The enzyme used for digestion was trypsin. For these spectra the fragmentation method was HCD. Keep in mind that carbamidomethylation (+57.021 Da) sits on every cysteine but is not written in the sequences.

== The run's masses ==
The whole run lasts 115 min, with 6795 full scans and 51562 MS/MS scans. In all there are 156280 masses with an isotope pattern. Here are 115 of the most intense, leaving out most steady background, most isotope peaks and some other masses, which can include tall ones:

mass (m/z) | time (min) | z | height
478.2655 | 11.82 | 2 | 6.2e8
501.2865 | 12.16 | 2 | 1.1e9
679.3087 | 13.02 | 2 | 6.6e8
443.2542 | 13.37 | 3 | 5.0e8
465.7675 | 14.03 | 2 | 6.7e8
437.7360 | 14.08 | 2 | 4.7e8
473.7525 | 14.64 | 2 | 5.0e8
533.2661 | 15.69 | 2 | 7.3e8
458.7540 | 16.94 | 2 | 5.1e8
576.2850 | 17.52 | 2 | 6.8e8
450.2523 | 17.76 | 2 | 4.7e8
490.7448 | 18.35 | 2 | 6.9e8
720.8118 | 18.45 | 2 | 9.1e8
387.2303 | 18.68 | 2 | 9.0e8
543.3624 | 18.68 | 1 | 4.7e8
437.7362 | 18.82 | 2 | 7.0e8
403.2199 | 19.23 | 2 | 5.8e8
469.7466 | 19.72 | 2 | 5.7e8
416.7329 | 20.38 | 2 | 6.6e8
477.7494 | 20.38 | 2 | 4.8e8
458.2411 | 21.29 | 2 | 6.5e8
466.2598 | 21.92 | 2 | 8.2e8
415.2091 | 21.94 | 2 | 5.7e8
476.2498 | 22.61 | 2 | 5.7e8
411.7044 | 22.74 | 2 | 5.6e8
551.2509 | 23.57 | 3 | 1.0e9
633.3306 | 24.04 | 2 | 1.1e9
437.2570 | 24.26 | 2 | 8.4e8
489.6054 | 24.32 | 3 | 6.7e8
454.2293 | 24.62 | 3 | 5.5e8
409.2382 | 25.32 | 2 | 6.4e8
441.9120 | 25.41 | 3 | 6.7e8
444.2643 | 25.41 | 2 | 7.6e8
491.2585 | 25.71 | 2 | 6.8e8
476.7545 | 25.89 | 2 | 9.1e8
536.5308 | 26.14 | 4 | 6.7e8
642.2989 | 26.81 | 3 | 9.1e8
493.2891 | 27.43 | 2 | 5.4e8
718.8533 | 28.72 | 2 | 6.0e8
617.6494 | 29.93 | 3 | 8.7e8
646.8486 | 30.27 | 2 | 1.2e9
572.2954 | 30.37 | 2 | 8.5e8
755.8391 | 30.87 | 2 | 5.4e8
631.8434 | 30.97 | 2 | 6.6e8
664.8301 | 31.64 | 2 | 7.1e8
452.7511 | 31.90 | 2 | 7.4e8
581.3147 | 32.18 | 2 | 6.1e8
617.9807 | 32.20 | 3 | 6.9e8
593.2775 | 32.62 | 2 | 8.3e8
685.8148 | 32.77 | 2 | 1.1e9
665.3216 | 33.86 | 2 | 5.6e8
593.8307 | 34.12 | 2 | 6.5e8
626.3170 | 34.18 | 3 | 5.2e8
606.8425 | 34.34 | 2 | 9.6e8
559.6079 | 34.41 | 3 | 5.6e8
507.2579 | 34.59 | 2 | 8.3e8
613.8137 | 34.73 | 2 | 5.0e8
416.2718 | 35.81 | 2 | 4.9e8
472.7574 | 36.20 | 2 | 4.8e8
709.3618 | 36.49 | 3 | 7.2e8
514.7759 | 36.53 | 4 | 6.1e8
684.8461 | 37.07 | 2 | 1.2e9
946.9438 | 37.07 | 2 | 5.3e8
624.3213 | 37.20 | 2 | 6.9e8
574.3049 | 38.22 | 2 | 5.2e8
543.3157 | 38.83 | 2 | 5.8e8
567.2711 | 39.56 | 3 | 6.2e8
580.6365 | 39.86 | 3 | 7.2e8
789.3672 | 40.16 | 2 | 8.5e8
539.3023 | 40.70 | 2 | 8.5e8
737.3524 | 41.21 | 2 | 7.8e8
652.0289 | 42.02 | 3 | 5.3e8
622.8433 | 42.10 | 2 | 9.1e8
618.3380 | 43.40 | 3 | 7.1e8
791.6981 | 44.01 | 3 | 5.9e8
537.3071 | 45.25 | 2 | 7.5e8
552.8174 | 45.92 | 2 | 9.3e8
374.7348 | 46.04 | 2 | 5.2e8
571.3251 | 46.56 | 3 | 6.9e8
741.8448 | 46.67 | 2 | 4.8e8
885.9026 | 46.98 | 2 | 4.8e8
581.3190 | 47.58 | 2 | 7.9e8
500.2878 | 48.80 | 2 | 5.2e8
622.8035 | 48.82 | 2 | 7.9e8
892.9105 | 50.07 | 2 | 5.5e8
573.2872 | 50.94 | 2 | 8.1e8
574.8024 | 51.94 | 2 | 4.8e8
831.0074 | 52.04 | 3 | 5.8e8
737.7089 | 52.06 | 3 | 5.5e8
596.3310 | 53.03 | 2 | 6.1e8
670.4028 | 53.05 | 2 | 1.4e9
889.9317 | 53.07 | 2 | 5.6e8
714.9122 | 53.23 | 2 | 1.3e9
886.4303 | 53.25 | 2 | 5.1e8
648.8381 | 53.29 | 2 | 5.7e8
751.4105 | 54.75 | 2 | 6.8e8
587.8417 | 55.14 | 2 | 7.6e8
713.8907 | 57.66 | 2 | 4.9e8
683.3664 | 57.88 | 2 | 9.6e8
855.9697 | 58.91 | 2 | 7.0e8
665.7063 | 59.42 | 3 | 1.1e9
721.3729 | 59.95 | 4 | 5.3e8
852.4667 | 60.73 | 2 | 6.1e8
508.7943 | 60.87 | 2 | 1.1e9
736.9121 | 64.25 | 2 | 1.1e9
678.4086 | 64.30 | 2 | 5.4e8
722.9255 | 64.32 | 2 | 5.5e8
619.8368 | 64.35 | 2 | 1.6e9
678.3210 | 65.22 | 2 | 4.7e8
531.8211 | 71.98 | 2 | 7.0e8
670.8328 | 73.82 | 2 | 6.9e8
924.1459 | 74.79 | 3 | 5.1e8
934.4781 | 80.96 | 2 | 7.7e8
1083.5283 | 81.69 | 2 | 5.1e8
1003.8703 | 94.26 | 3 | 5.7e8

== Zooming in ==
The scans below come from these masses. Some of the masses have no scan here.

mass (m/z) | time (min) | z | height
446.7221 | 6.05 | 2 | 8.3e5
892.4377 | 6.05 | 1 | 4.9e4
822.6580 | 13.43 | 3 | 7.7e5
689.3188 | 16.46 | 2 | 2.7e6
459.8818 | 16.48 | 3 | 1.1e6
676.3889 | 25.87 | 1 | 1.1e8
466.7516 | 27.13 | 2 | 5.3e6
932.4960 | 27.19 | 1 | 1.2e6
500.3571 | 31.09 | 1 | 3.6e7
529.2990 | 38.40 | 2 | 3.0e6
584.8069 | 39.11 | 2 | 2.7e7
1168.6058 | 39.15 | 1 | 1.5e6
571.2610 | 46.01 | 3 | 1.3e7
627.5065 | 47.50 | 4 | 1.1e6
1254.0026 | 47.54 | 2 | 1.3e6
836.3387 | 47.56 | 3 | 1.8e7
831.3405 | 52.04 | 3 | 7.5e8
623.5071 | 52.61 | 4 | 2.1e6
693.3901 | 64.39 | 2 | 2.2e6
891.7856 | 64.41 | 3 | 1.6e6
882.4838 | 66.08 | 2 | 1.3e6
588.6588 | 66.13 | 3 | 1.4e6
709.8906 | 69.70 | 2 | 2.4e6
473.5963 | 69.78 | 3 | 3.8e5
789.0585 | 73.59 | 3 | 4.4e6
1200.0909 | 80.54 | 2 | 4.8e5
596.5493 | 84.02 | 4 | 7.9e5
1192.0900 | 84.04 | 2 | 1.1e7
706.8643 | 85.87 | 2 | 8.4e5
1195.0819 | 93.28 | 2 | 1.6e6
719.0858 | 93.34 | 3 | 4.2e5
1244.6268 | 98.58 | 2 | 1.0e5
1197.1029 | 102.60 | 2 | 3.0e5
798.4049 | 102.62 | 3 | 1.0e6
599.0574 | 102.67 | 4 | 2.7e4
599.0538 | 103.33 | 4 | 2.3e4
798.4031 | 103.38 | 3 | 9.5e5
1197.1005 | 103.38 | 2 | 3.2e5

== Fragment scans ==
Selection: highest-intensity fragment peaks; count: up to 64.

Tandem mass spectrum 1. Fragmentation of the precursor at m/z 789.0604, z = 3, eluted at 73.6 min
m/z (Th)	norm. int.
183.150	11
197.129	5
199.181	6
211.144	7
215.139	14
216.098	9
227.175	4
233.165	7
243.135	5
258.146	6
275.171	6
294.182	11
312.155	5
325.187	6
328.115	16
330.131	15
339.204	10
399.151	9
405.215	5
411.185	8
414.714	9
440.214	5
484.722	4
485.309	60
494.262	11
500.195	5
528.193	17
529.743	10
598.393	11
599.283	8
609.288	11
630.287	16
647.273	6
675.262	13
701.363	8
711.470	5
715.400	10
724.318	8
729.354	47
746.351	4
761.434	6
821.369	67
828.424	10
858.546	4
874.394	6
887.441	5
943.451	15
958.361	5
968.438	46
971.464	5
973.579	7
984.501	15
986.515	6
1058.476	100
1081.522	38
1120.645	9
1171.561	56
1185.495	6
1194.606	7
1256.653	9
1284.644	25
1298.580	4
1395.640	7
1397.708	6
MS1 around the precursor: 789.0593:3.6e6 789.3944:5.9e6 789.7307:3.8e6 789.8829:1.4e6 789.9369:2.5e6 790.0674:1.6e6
Matched peaks:
y_2: 294.182
y_4: 494.262
y_5: 609.288
y_6: 724.318
y_7: 821.369
y_7++: 411.185
y_8: 968.438
y_8++: 484.722
y_9: 1081.522
y_10: 1194.606
b_6: 630.287
b_7: 729.354
b_8: 828.424
b_8++: 414.714
b_9: 943.451
b_10: 1058.476
b_10++: 529.743
b_11: 1171.561
b_12: 1284.644
y_3-H2O: 405.215
a_7: 701.363
a_12: 1256.653
internal LI-CO: 199.181
internal LI: 227.175
internal PDD: 328.115
internal VDD: 330.131
internal PDDA: 399.151
internal PDDAE: 528.193
internal PDDAEF: 675.262
Best candidate: DRETGAVVDDLIIFPDDAEFK - secure
Probable co-eluting peptide: QMSANQTPIPLNIECFMEDK/3 at m/z 789.36, with y_7 958.361, b_9 971.464, y_9 1185.495, y_10 1298.580, y_11 1395.640

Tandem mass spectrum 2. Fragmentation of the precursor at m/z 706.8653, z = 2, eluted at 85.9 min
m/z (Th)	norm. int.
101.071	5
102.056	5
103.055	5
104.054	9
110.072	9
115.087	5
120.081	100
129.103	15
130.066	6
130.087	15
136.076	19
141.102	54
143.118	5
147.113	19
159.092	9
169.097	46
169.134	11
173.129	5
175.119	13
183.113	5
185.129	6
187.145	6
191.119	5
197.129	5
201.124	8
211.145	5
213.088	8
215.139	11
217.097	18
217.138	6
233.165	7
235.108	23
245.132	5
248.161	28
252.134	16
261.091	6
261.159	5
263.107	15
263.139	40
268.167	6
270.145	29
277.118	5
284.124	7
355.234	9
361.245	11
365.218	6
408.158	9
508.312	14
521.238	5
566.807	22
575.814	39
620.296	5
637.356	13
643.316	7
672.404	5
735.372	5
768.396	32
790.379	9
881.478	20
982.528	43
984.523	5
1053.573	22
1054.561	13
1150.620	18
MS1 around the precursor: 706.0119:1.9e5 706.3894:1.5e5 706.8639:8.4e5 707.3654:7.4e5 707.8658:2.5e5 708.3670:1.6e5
Matched peaks:
y_1: 147.113
y_2: 248.161
y_3: 361.245
y_4: 508.312
y_5: 637.356
y_6: 768.396
y_7: 881.478
y_8: 982.528
y_9: 1053.573
y_10: 1150.620
y_10++: 575.814
b_2: 263.107
y_1-H2O: 129.103
y_1-NH3: 130.087
y_10-H2O++: 566.807
a_2: 235.108
internal PA-CO: 141.102
internal PA: 169.097
internal TL-CO: 187.145
internal TL-H2O: 197.129
internal DP: 213.088
internal TL: 215.139
internal LM-CO: 217.138
internal FI-CO: 233.165
internal LM: 245.132
internal PAT-H2O: 252.134
internal ME: 261.091
internal FI: 261.159
internal PAT: 270.145
internal EF: 277.118
internal DPA: 284.124
internal MEF: 408.158
internal PATLME: 643.316
imm E: 102.056
imm M: 104.054
imm F: 120.081
Best candidate: FDPATLMEFITK - secure

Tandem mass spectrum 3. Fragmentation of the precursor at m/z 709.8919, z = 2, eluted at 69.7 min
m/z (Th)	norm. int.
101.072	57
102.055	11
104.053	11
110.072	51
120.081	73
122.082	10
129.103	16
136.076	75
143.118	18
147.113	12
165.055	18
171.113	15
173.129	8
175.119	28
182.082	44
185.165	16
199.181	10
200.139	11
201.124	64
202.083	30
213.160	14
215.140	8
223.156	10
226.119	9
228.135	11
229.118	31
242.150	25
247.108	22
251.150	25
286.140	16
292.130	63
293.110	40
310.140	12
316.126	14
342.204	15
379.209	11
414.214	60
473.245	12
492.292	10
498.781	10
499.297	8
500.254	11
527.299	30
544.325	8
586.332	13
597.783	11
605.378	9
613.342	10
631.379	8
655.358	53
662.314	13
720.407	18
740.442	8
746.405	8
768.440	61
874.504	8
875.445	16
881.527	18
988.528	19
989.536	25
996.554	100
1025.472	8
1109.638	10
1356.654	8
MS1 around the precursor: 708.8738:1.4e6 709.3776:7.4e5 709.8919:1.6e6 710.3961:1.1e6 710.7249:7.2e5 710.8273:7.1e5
Matched peaks:
y_1: 182.082
y_2: 310.140
b_3: 414.214
b_4: 527.299
b_5: 655.358
b_6: 768.440
b_7: 881.527
b_8: 996.554
b_8++: 498.781
b_9: 1109.638
y_2-H2O: 292.130
y_2-NH3: 293.110
y_6-H2O: 746.405
a_6: 740.442
internal ID-CO: 201.124
internal IH-CO: 223.156
internal ID: 229.118
internal LQ: 242.150
internal IH: 251.150
internal LID: 342.204
internal HLQ: 379.209
internal IHLQ: 492.292
imm Q: 101.072
imm H: 110.072
imm Y: 136.076
Best candidate: YIHLQLIDIQY - secure

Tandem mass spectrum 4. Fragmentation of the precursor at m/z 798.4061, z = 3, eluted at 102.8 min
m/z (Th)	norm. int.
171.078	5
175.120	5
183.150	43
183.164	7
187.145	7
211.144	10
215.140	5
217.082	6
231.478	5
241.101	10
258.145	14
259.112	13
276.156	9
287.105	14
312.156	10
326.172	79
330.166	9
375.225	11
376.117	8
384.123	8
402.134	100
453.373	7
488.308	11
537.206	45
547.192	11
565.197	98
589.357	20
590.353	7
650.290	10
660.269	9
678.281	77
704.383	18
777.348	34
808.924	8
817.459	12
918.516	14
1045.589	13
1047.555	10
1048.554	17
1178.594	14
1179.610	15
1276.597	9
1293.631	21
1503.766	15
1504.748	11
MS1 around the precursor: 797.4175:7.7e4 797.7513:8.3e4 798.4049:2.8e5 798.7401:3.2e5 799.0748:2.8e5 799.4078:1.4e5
Matched peaks:
y_2: 276.156
y_3: 375.225
y_4: 488.308
y_5: 589.357
y_6: 704.383
y_7: 817.459
y_8: 918.516
y_9: 1047.555
y_10: 1178.594
y_11: 1293.631
y_13: 1503.766
y_14++: 808.924
b_2: 287.105
b_3: 402.134
b_4: 565.197
b_5: 678.281
b_6: 777.348
y_2-H2O: 258.145
y_11-NH3: 1276.597
b_3-H2O: 384.123
b_4-H2O: 547.192
b_5-H2O: 660.269
a_2: 259.112
a_5: 650.290
internal LP-CO: 183.150
internal TI-CO: 187.145
internal LP: 211.144
internal TI: 215.140
internal DT: 217.082
internal TID-H2O: 312.156
internal PID: 326.172
internal TID: 330.166
internal DME: 376.117
Best candidate: (+26.02)-EMDYIVLPIDMETIDTLVEK - probable

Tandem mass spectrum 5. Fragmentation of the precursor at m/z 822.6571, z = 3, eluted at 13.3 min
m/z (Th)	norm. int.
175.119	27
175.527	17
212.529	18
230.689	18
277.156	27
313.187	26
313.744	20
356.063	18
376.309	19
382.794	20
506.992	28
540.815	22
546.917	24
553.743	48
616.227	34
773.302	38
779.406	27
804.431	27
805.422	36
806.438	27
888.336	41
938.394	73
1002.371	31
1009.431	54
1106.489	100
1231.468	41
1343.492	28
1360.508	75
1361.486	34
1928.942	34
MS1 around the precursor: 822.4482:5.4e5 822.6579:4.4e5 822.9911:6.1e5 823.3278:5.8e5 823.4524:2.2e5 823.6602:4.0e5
Matched peaks:
y_10: 938.394
y_11: 1009.431
y_12: 1106.489
y_12++: 553.743
b_6: 773.302
b_7: 888.336
b_8: 1002.371
b_10: 1231.468
b_10++: 616.227
b_11: 1360.508
Best candidate: ERQEDDDNNDEPAGGSEMGESGK - probable

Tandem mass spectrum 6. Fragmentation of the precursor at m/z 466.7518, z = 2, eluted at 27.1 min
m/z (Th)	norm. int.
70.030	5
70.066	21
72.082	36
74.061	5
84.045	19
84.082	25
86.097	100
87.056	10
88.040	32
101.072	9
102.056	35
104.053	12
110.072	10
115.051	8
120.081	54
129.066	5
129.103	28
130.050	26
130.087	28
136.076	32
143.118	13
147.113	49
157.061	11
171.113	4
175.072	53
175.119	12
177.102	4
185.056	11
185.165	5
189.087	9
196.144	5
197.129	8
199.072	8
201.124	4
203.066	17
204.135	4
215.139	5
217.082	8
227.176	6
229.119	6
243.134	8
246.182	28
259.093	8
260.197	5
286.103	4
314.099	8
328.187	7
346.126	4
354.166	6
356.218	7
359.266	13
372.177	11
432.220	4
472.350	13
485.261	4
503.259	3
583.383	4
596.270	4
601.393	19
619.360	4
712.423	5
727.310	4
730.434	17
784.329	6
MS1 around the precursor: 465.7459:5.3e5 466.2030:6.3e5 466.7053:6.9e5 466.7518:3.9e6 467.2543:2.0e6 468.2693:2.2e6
Matched peaks:
y_1: 147.113
y_2: 260.197
y_3: 359.266
y_5: 601.393
y_6: 730.434
b_2: 203.066
y_1-H2O: 129.103
y_1-NH3: 130.087
y_5-H2O: 583.383
y_6-H2O: 712.423
b_2-H2O: 185.056
b_3-H2O: 314.099
a_1: 88.040
a_2: 175.072
internal SE-CO: 189.087
internal SE-H2O: 199.072
internal EV-CO: 201.124
internal EI-CO: 215.139
internal SE: 217.082
internal EV: 229.119
internal EI: 243.134
internal EIE-H2O: 354.166
internal EIE: 372.177
imm V: 72.082
imm E-H2O: 84.045
imm K-NH3: 84.082
imm L/I: 86.097
imm E: 102.056
Best candidate: DSEIEVIK - probable; else DSEEIVIK - outside chance
These differ by one swap of neighbours.

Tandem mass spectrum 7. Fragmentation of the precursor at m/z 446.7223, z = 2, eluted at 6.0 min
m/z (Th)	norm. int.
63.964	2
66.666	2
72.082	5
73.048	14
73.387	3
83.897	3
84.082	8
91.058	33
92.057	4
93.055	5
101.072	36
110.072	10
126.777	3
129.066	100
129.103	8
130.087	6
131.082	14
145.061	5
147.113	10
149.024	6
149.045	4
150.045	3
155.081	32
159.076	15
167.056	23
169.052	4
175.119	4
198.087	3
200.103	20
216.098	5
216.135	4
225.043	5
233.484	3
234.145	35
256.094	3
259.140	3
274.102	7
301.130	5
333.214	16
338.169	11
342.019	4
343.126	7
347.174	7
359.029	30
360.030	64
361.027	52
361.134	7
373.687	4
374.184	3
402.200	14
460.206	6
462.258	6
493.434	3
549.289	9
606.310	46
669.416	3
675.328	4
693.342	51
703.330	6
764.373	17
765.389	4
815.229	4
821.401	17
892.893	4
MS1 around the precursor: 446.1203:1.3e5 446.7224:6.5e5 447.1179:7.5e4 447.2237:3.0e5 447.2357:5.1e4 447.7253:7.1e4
Matched peaks:
y_1: 147.113
y_2: 234.145
y_3: 333.214
y_4: 462.258
y_5: 549.289
y_6: 606.310
y_7: 693.342
y_7++: 347.174
y_8: 764.373
y_9: 821.401
b_2: 129.066
b_3: 200.103
y_1-H2O: 129.103
y_1-NH3: 130.087
y_2-H2O: 216.135
y_7-H2O: 675.328
y_7-H2O++: 338.169
y_8-H2O++: 373.687
y_8-NH3++: 374.184
y_9-H2O++: 402.200
a_2: 101.072
internal AS-CO: 131.082
internal SG: 145.061
internal AS: 159.076
internal GAS-H2O: 198.087
internal GAS: 216.098
internal GSE-H2O: 256.094
internal GSE: 274.102
internal SGSE: 361.134
imm V: 72.082
imm K-NH3: 84.082
Best candidate: AGASGSEVSK - secure

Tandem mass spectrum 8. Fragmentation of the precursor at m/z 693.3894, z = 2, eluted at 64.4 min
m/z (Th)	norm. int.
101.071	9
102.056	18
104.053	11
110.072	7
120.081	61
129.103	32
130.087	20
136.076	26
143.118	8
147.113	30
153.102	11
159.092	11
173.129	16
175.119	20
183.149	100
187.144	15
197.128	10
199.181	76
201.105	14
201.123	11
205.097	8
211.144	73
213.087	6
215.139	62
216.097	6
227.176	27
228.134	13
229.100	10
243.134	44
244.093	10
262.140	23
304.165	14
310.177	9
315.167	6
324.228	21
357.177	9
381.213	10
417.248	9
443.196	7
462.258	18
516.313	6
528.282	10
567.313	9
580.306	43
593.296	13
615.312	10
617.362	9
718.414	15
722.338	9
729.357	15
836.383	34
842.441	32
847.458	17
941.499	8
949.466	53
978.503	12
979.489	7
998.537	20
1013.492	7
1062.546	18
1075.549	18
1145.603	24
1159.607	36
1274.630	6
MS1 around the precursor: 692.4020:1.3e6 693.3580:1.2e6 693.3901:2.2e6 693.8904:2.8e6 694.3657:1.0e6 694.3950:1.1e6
Matched peaks:
y_1: 147.113
y_2: 262.140
y_4: 462.258
y_5: 593.296
y_6: 722.338
y_7: 836.383
y_8: 949.466
y_9: 1062.546
y_10: 1159.607
y_10++: 580.306
b_2: 227.176
b_3: 324.228
y_1-H2O: 129.103
y_1-NH3: 130.087
a_2: 199.181
internal LNE: 357.177
internal PLLNE: 567.313
imm E: 102.056
imm M: 104.053
Best candidate: ILPLLNEMSIDK - secure
Probable co-eluting peptide: LTVNMTIETPMETTVLER/3 at m/z 693.36, with y_1 175.119, b_2 215.139, y_3 417.248, y_4 516.313, y_5 617.362, y_6 718.414, y_7 847.458, y_9 1075.549

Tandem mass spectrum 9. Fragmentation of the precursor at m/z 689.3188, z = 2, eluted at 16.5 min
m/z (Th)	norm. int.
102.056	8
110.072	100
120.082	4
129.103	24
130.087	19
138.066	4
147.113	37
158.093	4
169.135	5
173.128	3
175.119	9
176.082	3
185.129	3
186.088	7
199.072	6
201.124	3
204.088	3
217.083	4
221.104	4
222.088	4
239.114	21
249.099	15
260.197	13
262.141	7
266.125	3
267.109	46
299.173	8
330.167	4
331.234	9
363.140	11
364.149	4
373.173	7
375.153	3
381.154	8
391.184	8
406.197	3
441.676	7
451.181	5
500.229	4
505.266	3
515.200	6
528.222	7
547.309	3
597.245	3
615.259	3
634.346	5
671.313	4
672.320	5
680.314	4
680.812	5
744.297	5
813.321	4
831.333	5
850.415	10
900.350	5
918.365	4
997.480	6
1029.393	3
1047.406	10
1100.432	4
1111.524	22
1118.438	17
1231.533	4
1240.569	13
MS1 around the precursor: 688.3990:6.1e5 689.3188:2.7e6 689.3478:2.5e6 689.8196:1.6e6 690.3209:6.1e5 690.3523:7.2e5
Matched peaks:
y_1: 147.113
y_2: 260.197
y_3: 331.234
y_5: 547.309
y_6: 634.346
y_8: 850.415
y_9: 997.480
y_10: 1111.524
y_11: 1240.569
b_2: 267.109
b_3: 381.154
b_4: 528.222
b_5: 615.259
b_6: 744.297
b_7: 831.333
b_8: 918.365
b_9: 1047.406
b_10: 1118.438
b_11: 1231.533
y_1-H2O: 129.103
y_1-NH3: 130.087
b_2-H2O: 249.099
b_3-H2O: 363.140
b_5-H2O: 597.245
b_7-H2O: 813.321
b_8-H2O: 900.350
b_9-H2O: 1029.393
b_9-H2O++: 515.200
b_10-H2O: 1100.432
a_2: 239.114
a_4: 500.229
parent-H2O++: 680.314
parent-NH3++: 680.812
internal AI: 185.129
internal SE-H2O: 199.072
internal SE: 217.083
internal FSE: 364.149
internal SSEA: 375.153
internal FSES: 451.181
imm E: 102.056
imm H: 110.072
imm F: 120.082
Best candidate: HENFSESSEAIK - secure

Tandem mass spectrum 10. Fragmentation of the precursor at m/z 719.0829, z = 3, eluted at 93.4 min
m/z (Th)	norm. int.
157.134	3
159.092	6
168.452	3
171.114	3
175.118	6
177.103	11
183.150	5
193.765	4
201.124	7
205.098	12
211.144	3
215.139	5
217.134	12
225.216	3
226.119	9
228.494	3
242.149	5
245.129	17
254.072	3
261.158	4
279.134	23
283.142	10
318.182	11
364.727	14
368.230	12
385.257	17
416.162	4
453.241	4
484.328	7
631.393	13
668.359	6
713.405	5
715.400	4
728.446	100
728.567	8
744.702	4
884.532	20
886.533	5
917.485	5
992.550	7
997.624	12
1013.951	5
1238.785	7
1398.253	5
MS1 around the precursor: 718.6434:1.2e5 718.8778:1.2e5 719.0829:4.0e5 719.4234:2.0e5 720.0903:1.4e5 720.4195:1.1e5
Matched peaks:
y_1: 175.118
y_3: 385.257
y_4: 484.328
y_5: 631.393
y_6: 728.446
y_6++: 364.727
y_8: 884.532
y_9: 997.624
b_2: 205.098
b_3: 318.182
b_9: 917.485
y_3-NH3: 368.230
a_2: 177.103
parent-NH3+++: 713.405
internal VA: 171.114
internal PI-CO: 183.150
internal PI: 211.144
internal PF-CO: 217.134
internal PQ: 226.119
internal IQ: 242.149
internal PF: 245.129
internal GPQ: 283.142
Best candidate: GFLFGPQVAIQLGVPFVPIR - probable

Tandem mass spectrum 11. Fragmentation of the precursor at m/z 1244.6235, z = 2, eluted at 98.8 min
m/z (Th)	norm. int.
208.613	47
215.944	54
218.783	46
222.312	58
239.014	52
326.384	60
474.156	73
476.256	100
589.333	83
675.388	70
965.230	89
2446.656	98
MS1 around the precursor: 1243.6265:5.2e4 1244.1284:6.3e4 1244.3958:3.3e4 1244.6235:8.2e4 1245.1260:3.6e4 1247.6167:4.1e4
Matched peaks: no ion series assigned
Best candidate: no reliable match

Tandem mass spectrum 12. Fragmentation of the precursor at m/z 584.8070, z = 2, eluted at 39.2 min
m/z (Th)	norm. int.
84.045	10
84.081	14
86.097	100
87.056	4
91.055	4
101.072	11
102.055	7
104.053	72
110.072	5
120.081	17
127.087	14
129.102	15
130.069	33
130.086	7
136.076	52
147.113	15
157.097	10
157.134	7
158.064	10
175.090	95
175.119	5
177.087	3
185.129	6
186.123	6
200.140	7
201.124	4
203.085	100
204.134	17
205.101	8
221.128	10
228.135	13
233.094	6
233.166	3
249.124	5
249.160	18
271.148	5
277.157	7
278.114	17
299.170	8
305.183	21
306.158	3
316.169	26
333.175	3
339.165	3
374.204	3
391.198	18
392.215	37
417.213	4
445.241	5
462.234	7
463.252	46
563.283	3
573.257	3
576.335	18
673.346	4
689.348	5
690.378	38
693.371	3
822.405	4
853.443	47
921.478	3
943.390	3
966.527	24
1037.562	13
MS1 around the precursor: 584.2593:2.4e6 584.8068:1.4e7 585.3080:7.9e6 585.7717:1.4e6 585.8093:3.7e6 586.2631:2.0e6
Matched peaks:
y_1: 147.113
y_2: 204.134
y_3: 305.183
y_4: 392.215
y_5: 463.252
y_6: 576.335
y_7: 690.378
y_8: 853.443
y_9: 966.527
y_10: 1037.562
b_2: 203.085
b_3: 316.169
y_1-H2O: 129.102
y_1-NH3: 130.086
y_2-H2O: 186.123
y_4-H2O: 374.204
y_5-H2O: 445.241
y_7-NH3: 673.346
a_2: 175.090
internal AL-CO: 157.134
internal AL: 185.129
internal NI-CO: 200.140
internal NI: 228.135
internal LY-CO: 249.160
internal LY: 277.157
internal YN: 278.114
internal NIA: 299.170
internal LYN: 391.198
internal ALYN: 462.234
imm K-NH3: 84.081
imm L/I: 86.097
imm N: 87.056
imm M: 104.053
imm Y: 136.076
Best candidate: MALYNIASTGK - secure

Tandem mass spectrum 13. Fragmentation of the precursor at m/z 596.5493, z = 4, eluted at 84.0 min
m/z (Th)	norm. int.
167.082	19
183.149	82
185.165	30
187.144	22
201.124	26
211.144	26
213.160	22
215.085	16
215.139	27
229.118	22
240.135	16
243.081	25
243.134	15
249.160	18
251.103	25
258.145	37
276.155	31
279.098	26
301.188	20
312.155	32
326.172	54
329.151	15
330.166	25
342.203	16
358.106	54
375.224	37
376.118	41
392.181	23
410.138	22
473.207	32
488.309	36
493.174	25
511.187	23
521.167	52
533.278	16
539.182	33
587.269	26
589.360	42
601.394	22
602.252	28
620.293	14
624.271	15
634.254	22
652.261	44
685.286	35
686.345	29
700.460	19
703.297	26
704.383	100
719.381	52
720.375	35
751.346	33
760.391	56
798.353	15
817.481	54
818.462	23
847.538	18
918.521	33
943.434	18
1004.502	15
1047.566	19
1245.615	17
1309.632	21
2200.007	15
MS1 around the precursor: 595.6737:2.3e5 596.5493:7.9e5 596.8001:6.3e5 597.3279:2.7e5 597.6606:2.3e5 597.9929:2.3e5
Relative to scan 4, this peptide measures about 10.03 Da lighter. Recurring here: scan 4's y_2, y_3, y_4, y_5, y_6, y_8 and y_9.
Matched peaks:
y_2: 276.155
y_3: 375.224
y_4: 488.309
y_5: 589.360
y_6: 704.383
y_7: 817.481
y_8: 918.521
y_9: 1047.566
y_11: 1309.632
y_13++: 760.391
b_3: 376.118
b_4: 539.182
b_5: 652.261
b_6: 751.346
y_2-H2O: 258.145
b_2-H2O: 243.081
b_3-H2O: 358.106
b_4-H2O: 521.167
b_5-H2O: 634.254
a_4: 511.187
a_5: 624.271
internal LP-CO: 183.149
internal IV-CO: 185.165
internal TI-CO: 187.144
internal ID-CO: 201.124
internal LP: 211.144
internal IV: 213.160
internal TI: 215.139
internal ID: 229.118
internal DY-CO: 251.103
internal DY: 279.098
internal TID-H2O: 312.155
internal PID: 326.172
internal TID: 330.166
internal LVE: 342.203
internal DYI: 392.181
internal MDY: 410.138
internal PIDM(+15.99): 473.207
internal PIDM(+15.99)E: 602.252
internal PIDM(+15.99)ET: 703.297
Best candidate: EMDYIVLPIDM(+15.99)ETIDTLVEK - secure

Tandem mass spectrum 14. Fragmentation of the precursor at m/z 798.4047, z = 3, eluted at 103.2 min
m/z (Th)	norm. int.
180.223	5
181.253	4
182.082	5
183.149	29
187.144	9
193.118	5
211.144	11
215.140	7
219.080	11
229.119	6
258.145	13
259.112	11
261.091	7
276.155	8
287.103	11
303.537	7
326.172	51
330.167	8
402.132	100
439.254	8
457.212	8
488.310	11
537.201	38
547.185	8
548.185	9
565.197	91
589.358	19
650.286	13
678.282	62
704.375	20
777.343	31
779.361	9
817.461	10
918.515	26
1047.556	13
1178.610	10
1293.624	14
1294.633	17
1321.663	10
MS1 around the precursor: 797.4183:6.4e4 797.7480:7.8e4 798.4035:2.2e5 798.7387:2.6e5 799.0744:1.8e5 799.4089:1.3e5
The same precursor as scan 4 and at about the same time. The peaks in common include scan 4's y_4, y_5, y_6, y_7, y_8, y_9, y_10 and y_11.
Matched peaks:
y_2: 276.155
y_4: 488.310
y_5: 589.358
y_6: 704.375
y_7: 817.461
y_8: 918.515
y_9: 1047.556
y_10: 1178.610
y_11: 1293.624
b_2: 287.103
b_3: 402.132
b_4: 565.197
b_5: 678.282
b_6: 777.343
y_2-H2O: 258.145
b_4-H2O: 547.185
a_2: 259.112
a_4: 537.201
a_5: 650.286
internal LP-CO: 183.149
internal TI-CO: 187.144
internal LP: 211.144
internal TI: 215.140
internal ID: 229.119
internal ME: 261.091
internal PID: 326.172
internal TID: 330.167
internal LPID: 439.254
internal PIDM: 457.212
y_11 isotope: 1294.633
Best candidate: (+26.02)-EMDYIVLPIDMETIDTLVEK - probable

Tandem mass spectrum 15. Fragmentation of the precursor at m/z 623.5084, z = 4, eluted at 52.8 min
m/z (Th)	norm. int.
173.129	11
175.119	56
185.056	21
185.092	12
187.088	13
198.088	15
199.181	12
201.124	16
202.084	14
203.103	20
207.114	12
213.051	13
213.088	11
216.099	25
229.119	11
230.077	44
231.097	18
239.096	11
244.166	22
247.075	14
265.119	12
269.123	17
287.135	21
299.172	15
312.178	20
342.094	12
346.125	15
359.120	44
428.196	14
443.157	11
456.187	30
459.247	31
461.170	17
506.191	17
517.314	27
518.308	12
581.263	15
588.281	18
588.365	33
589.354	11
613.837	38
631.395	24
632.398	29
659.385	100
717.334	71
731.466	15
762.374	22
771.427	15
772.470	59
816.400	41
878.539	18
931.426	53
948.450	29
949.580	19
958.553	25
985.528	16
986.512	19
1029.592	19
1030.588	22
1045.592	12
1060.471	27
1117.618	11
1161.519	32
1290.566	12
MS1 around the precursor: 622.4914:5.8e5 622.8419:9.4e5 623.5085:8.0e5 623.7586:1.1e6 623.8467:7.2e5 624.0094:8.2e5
Matched peaks:
y_1: 175.119
y_2: 312.178
y_3: 459.247
y_5: 717.334
y_6: 816.400
y_7: 931.426
y_8: 1060.471
y_9: 1161.519
y_9++: 581.263
y_10: 1290.566
b_2: 230.077
b_3: 359.120
b_4: 506.191
b_2-NH3: 213.051
b_3-NH3: 342.094
a_2: 202.084
internal TED: 346.125
Best candidate: DNEFMTADNYETEDVEEFHR - secure

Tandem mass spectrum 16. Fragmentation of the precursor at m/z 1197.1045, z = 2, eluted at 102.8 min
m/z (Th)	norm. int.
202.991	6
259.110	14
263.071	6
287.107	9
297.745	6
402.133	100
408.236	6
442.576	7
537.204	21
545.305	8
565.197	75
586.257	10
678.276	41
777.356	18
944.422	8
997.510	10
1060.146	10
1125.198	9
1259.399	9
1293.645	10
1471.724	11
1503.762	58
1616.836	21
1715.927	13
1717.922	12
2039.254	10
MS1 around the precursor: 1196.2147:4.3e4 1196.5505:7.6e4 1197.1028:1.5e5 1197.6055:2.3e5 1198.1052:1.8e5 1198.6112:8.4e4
Matched peaks:
y_11: 1293.645
y_13: 1503.762
y_14: 1616.836
y_15: 1715.927
b_2: 287.107
b_3: 402.133
b_4: 565.197
b_5: 678.276
b_6: 777.356
a_2: 259.110
a_4: 537.204
internal PIDME: 586.257
Best candidate: (+26.02)-EMDYIVLPIDMETIDTLVEK - uncertain

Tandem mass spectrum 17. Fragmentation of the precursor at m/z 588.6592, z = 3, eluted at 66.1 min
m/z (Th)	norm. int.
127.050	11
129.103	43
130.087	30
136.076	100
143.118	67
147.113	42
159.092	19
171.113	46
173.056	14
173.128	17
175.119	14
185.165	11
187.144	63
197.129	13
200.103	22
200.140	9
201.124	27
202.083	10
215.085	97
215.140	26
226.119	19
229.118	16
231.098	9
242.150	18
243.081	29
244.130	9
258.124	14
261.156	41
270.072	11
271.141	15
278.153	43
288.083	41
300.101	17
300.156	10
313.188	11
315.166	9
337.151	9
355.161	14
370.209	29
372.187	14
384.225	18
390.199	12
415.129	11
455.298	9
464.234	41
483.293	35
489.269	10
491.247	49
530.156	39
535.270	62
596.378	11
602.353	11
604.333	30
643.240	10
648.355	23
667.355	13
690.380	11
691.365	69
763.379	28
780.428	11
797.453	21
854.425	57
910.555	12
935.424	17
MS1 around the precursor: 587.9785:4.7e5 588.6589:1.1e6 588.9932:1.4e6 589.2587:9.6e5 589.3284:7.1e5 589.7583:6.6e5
Matched peaks:
y_1: 147.113
y_2: 261.156
y_3: 390.199
y_4: 491.247
y_5: 604.333
y_6: 691.365
y_7: 854.425
b_2: 171.113
b_3: 242.150
b_4: 370.209
b_5: 483.293
b_6: 596.378
b_8: 797.453
y_1-H2O: 129.103
y_1-NH3: 130.087
y_2-NH3: 244.130
y_3-H2O: 372.187
b_8-NH3: 780.428
a_2: 143.118
a_5: 455.298
internal IS-CO: 173.128
internal LT-CO: 187.144
internal LT-H2O: 197.129
internal AQ: 200.103
internal IS: 201.124
internal SN: 202.083
internal LT: 215.140
internal TE: 231.098
internal AAQ: 271.141
internal AQI: 313.188
internal ISN: 315.166
internal AAQI: 384.225
imm Y: 136.076
Best candidate: VAAQIISNIYSLTENK - secure

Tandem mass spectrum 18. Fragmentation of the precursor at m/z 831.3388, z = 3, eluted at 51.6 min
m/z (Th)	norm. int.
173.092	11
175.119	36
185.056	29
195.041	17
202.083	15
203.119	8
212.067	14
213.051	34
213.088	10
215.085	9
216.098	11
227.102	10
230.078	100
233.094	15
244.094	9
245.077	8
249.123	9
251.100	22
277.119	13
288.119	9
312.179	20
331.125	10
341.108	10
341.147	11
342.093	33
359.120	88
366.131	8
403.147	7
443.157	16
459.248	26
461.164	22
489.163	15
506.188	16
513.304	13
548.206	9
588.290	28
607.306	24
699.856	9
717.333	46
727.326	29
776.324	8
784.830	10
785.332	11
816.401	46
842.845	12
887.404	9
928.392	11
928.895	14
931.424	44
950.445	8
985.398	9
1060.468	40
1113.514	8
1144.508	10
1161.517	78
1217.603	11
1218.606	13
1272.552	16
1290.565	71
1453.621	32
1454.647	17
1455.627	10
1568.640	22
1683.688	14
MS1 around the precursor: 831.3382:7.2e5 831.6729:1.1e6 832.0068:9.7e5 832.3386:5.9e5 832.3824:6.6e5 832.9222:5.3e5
Compared with scan 15, the neutral mass is about 0.99 Da heavier. The peaks in common include that scan's y_2, y_3, y_5, y_6, y_7, y_8, y_9 and y_10.
Matched peaks:
y_1: 175.119
y_2: 312.179
y_3: 459.248
y_4: 588.290
y_5: 717.333
y_6: 816.401
y_7: 931.424
y_8: 1060.468
y_9: 1161.517
y_10: 1290.565
y_11: 1453.621
y_11++: 727.326
y_12: 1568.640
y_12++: 784.830
y_13: 1683.688
y_15++: 928.392
b_2: 230.078
b_3: 359.120
b_4: 506.188
y_10-H2O: 1272.552
y_12-NH3++: 776.324
y_16-NH3++: 985.398
b_2-H2O: 212.067
b_2-NH3: 213.051
b_3-H2O: 341.108
b_3-NH3: 342.093
b_4-NH3: 489.163
a_2: 202.083
a_3: 331.125
internal TA: 173.092
internal MT-H2O: 215.085
internal NE-CO: 216.098
internal MT: 233.094
internal NE: 244.094
internal ED: 245.077
internal EF-CO: 249.123
internal EF: 277.119
internal TAD: 288.119
internal TADN(+0.98): 403.147
y_12++ isotope: 785.332
y_15++ isotope: 928.895
Best candidate: DNEFMTADN(+0.98)YETEDVEEFHR - secure

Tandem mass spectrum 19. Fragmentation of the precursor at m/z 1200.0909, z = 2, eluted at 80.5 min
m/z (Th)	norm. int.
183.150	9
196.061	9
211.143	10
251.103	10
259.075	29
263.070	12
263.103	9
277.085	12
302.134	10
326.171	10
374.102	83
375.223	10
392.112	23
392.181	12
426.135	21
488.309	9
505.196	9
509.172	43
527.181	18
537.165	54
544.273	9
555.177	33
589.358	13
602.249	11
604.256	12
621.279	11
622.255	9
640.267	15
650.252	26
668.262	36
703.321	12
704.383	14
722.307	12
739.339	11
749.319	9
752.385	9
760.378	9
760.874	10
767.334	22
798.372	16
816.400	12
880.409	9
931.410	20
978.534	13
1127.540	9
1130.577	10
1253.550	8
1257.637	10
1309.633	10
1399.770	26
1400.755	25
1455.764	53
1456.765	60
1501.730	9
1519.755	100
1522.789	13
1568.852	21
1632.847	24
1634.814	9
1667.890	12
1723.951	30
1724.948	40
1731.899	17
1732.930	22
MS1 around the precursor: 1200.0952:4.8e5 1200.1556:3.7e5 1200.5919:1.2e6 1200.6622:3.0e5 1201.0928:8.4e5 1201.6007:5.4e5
Compared with scan 13, this peptide measures about 16.00 Da heavier. Shared peaks include scan 13's y_3, y_4, y_5, y_6, y_11 and y_13++. Moved by the same mass: that scan's b_3 to 392.112, b_4 to 555.177, b_5 to 668.262, b_6 to 767.334.
Matched peaks:
y_3: 375.223
y_4: 488.309
y_5: 589.358
y_6: 704.383
y_11: 1309.633
y_13: 1519.755
y_13++: 760.378
y_14: 1632.847
y_15: 1731.899
b_2: 277.085
b_3: 392.112
b_4: 555.177
b_5: 668.262
b_6: 767.334
b_7: 880.409
y_13-CH4SO: 1455.764
y_13-H2O: 1501.730
y_14-CH4SO: 1568.852
b_2-H2O: 259.075
b_3-H2O: 374.102
b_4-H2O: 537.165
b_5-H2O: 650.252
b_6-H2O: 749.319
a_4: 527.181
a_5: 640.267
internal LP-CO: 183.150
internal LP: 211.143
internal M(+15.99)D: 263.070
internal PID: 326.171
internal DYI: 392.181
internal M(+15.99)DY: 426.135
internal IDM(+15.99)E: 505.196
internal PIDM(+15.99)E: 602.249
y_13++ isotope: 760.874
y_13-CH4SO isotope: 1456.765
Best candidate: EM(+15.99)DYIVLPIDM(+15.99)ETIDTLVEK - secure

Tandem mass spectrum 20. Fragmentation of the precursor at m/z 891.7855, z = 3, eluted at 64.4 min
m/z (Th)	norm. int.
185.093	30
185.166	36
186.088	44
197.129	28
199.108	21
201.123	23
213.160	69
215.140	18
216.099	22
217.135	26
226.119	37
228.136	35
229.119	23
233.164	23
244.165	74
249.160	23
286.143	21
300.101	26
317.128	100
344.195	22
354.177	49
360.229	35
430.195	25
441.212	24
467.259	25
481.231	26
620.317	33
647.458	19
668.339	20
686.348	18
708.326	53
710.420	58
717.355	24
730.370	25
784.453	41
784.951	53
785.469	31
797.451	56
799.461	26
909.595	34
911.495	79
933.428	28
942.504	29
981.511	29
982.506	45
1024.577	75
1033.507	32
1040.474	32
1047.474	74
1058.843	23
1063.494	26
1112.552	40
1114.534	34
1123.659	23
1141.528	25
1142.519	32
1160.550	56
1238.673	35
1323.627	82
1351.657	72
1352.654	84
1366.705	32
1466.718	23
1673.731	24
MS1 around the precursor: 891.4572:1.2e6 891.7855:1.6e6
Matched peaks:
y_2: 244.165
y_6: 710.420
y_7: 797.451
y_8: 911.495
y_9: 1024.577
y_10: 1123.659
b_3: 216.099
b_11: 1033.507
b_5-H2O: 354.177
internal SPQQ: 441.212
internal PQQL: 467.259
Best candidate: AGSGVELTGFNWSGGEVINSPQQLPK as its M+1 isotope - probable

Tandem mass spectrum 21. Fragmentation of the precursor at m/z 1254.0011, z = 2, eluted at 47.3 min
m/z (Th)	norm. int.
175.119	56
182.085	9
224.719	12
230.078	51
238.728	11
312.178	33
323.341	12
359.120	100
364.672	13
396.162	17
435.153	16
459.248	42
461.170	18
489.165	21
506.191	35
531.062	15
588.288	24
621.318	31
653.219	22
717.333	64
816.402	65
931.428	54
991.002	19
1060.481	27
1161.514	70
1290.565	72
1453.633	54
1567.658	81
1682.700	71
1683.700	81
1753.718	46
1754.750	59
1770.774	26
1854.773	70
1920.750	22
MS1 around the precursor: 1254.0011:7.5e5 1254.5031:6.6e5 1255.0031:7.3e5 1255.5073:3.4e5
Against scan 15, this peptide measures about 15.98 Da heavier. The peaks in common include scan 15's y_2, y_3, y_5, y_6, y_7, y_8, y_9 and y_10.
Matched peaks:
y_1: 175.119
y_2: 312.178
y_3: 459.248
y_4: 588.288
y_5: 717.333
y_6: 816.402
y_7: 931.428
y_8: 1060.481
y_9: 1161.514
y_10: 1290.565
y_11: 1453.633
y_12: 1567.658
y_13: 1682.700
y_14: 1753.718
y_15: 1854.773
b_2: 230.078
b_3: 359.120
b_4: 506.191
b_5: 653.219
b_4-NH3: 489.165
internal FM(+15.99)T: 396.162
internal M(+15.99)TAD: 435.153
y_13 isotope: 1683.700
Best candidate: DNEFM(+15.99)TADNYETEDVEEFHR - secure

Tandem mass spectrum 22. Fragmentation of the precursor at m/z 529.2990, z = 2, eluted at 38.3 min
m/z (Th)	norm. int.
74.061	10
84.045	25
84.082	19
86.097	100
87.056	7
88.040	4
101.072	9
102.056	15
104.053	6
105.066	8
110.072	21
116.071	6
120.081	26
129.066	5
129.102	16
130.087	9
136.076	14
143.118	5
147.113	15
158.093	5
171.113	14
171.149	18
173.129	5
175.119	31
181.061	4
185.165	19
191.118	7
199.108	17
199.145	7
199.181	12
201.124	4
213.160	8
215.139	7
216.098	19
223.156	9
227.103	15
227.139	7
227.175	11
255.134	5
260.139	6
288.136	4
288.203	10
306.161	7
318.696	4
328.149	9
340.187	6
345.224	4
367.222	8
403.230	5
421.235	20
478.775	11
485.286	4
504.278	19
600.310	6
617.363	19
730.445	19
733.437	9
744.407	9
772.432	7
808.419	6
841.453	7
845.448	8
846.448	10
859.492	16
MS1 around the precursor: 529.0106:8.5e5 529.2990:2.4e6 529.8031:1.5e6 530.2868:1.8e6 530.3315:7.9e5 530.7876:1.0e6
Matched peaks:
y_1: 175.119
y_3: 403.230
y_4: 504.278
y_5: 617.363
y_6: 730.445
y_7: 859.492
y_8++: 478.775
b_2: 199.108
b_3: 328.149
y_1-NH3: 158.093
a_1: 74.061
a_2: 171.113
internal PEL: 340.187
imm E-H2O: 84.045
imm L/I: 86.097
imm D: 88.040
imm E: 102.056
Best candidate: TPELITIDR - secure

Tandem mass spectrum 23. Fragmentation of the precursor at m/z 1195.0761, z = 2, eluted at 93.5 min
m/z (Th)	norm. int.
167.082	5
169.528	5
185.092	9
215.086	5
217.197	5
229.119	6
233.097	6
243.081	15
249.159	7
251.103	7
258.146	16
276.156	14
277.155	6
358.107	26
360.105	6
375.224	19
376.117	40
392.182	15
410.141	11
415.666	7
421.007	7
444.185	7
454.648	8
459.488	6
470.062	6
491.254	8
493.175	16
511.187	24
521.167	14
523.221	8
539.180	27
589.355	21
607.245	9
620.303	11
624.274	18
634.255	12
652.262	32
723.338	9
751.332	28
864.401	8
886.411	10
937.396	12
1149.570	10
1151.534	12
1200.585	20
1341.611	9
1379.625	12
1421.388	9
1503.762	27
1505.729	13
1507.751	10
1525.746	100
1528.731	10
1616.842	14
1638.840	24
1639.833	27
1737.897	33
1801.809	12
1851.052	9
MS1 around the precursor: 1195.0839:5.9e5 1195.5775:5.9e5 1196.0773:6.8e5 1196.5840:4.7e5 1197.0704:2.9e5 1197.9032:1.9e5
Matched peaks:
y_2: 276.156
y_3: 375.224
y_5: 589.355
y_10: 1200.585
y_13: 1525.746
y_14: 1638.840
y_15: 1737.897
b_3: 376.117
b_4: 539.180
b_5: 652.262
b_6: 751.332
y_2-H2O: 258.146
b_2-H2O: 243.081
b_3-H2O: 358.107
b_4-H2O: 521.167
b_5-H2O: 634.255
a_2: 233.097
a_4: 511.187
a_5: 624.274
a_6: 723.338
internal ID: 229.119
internal YI-CO: 249.159
internal YI: 277.155
internal DYI: 392.182
internal MDY: 410.141
internal DYIV: 491.254
internal MDYI: 523.221
y_14 isotope: 1639.833
Best candidate: EMDYIVLPIDMETIDTLVEK plus a sodium ion in place of a proton (+21.982 Da), site not determined - uncertain

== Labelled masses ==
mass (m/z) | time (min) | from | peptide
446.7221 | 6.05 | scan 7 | AGASGSEVSK
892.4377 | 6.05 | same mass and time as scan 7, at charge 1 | AGASGSEVSK
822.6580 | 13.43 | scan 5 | ERQEDDDNNDEPAGGSEMGESGK
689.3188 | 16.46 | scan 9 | HENFSESSEAIK
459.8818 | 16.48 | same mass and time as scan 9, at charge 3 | HENFSESSEAIK
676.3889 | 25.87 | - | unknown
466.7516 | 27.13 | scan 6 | DSEIEVIK
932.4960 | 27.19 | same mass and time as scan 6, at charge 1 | DSEIEVIK
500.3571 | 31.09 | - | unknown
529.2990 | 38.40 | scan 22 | TPELITIDR
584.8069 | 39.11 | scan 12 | MALYNIASTGK
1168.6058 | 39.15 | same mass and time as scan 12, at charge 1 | MALYNIASTGK
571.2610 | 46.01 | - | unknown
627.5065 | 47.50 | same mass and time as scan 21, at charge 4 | DNEFM(+15.99)TADNYETEDVEEFHR
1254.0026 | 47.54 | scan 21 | DNEFM(+15.99)TADNYETEDVEEFHR
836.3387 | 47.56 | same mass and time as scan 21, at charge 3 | DNEFM(+15.99)TADNYETEDVEEFHR
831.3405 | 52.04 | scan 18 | DNEFMTADN(+0.98)YETEDVEEFHR
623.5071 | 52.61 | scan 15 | DNEFMTADNYETEDVEEFHR
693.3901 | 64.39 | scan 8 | ILPLLNEMSIDK
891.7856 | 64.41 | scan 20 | AGSGVELTGFNWSGGEVINSPQQLPK as its M+1 isotope
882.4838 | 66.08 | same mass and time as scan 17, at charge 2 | VAAQIISNIYSLTENK
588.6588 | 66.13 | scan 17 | VAAQIISNIYSLTENK
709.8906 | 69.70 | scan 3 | YIHLQLIDIQY
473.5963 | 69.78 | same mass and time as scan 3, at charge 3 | YIHLQLIDIQY
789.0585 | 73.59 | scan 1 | DRETGAVVDDLIIFPDDAEFK
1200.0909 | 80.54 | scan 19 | EM(+15.99)DYIVLPIDM(+15.99)ETIDTLVEK
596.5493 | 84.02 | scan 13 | EMDYIVLPIDM(+15.99)ETIDTLVEK
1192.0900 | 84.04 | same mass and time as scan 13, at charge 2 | EMDYIVLPIDM(+15.99)ETIDTLVEK
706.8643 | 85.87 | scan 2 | FDPATLMEFITK
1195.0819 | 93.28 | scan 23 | EMDYIVLPIDMETIDTLVEK and a sodium ion in place of a proton (+21.982 Da), position not fixed by the fragments (only a guess)
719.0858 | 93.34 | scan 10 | GFLFGPQVAIQLGVPFVPIR
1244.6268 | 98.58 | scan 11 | unknown
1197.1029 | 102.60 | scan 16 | (+26.02)-EMDYIVLPIDMETIDTLVEK (only a guess)
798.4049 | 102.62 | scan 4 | (+26.02)-EMDYIVLPIDMETIDTLVEK
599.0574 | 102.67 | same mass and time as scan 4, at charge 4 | (+26.02)-EMDYIVLPIDMETIDTLVEK
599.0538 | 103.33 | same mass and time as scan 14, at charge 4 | (+26.02)-EMDYIVLPIDMETIDTLVEK
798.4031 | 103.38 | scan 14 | (+26.02)-EMDYIVLPIDMETIDTLVEK
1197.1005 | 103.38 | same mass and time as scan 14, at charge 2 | (+26.02)-EMDYIVLPIDMETIDTLVEK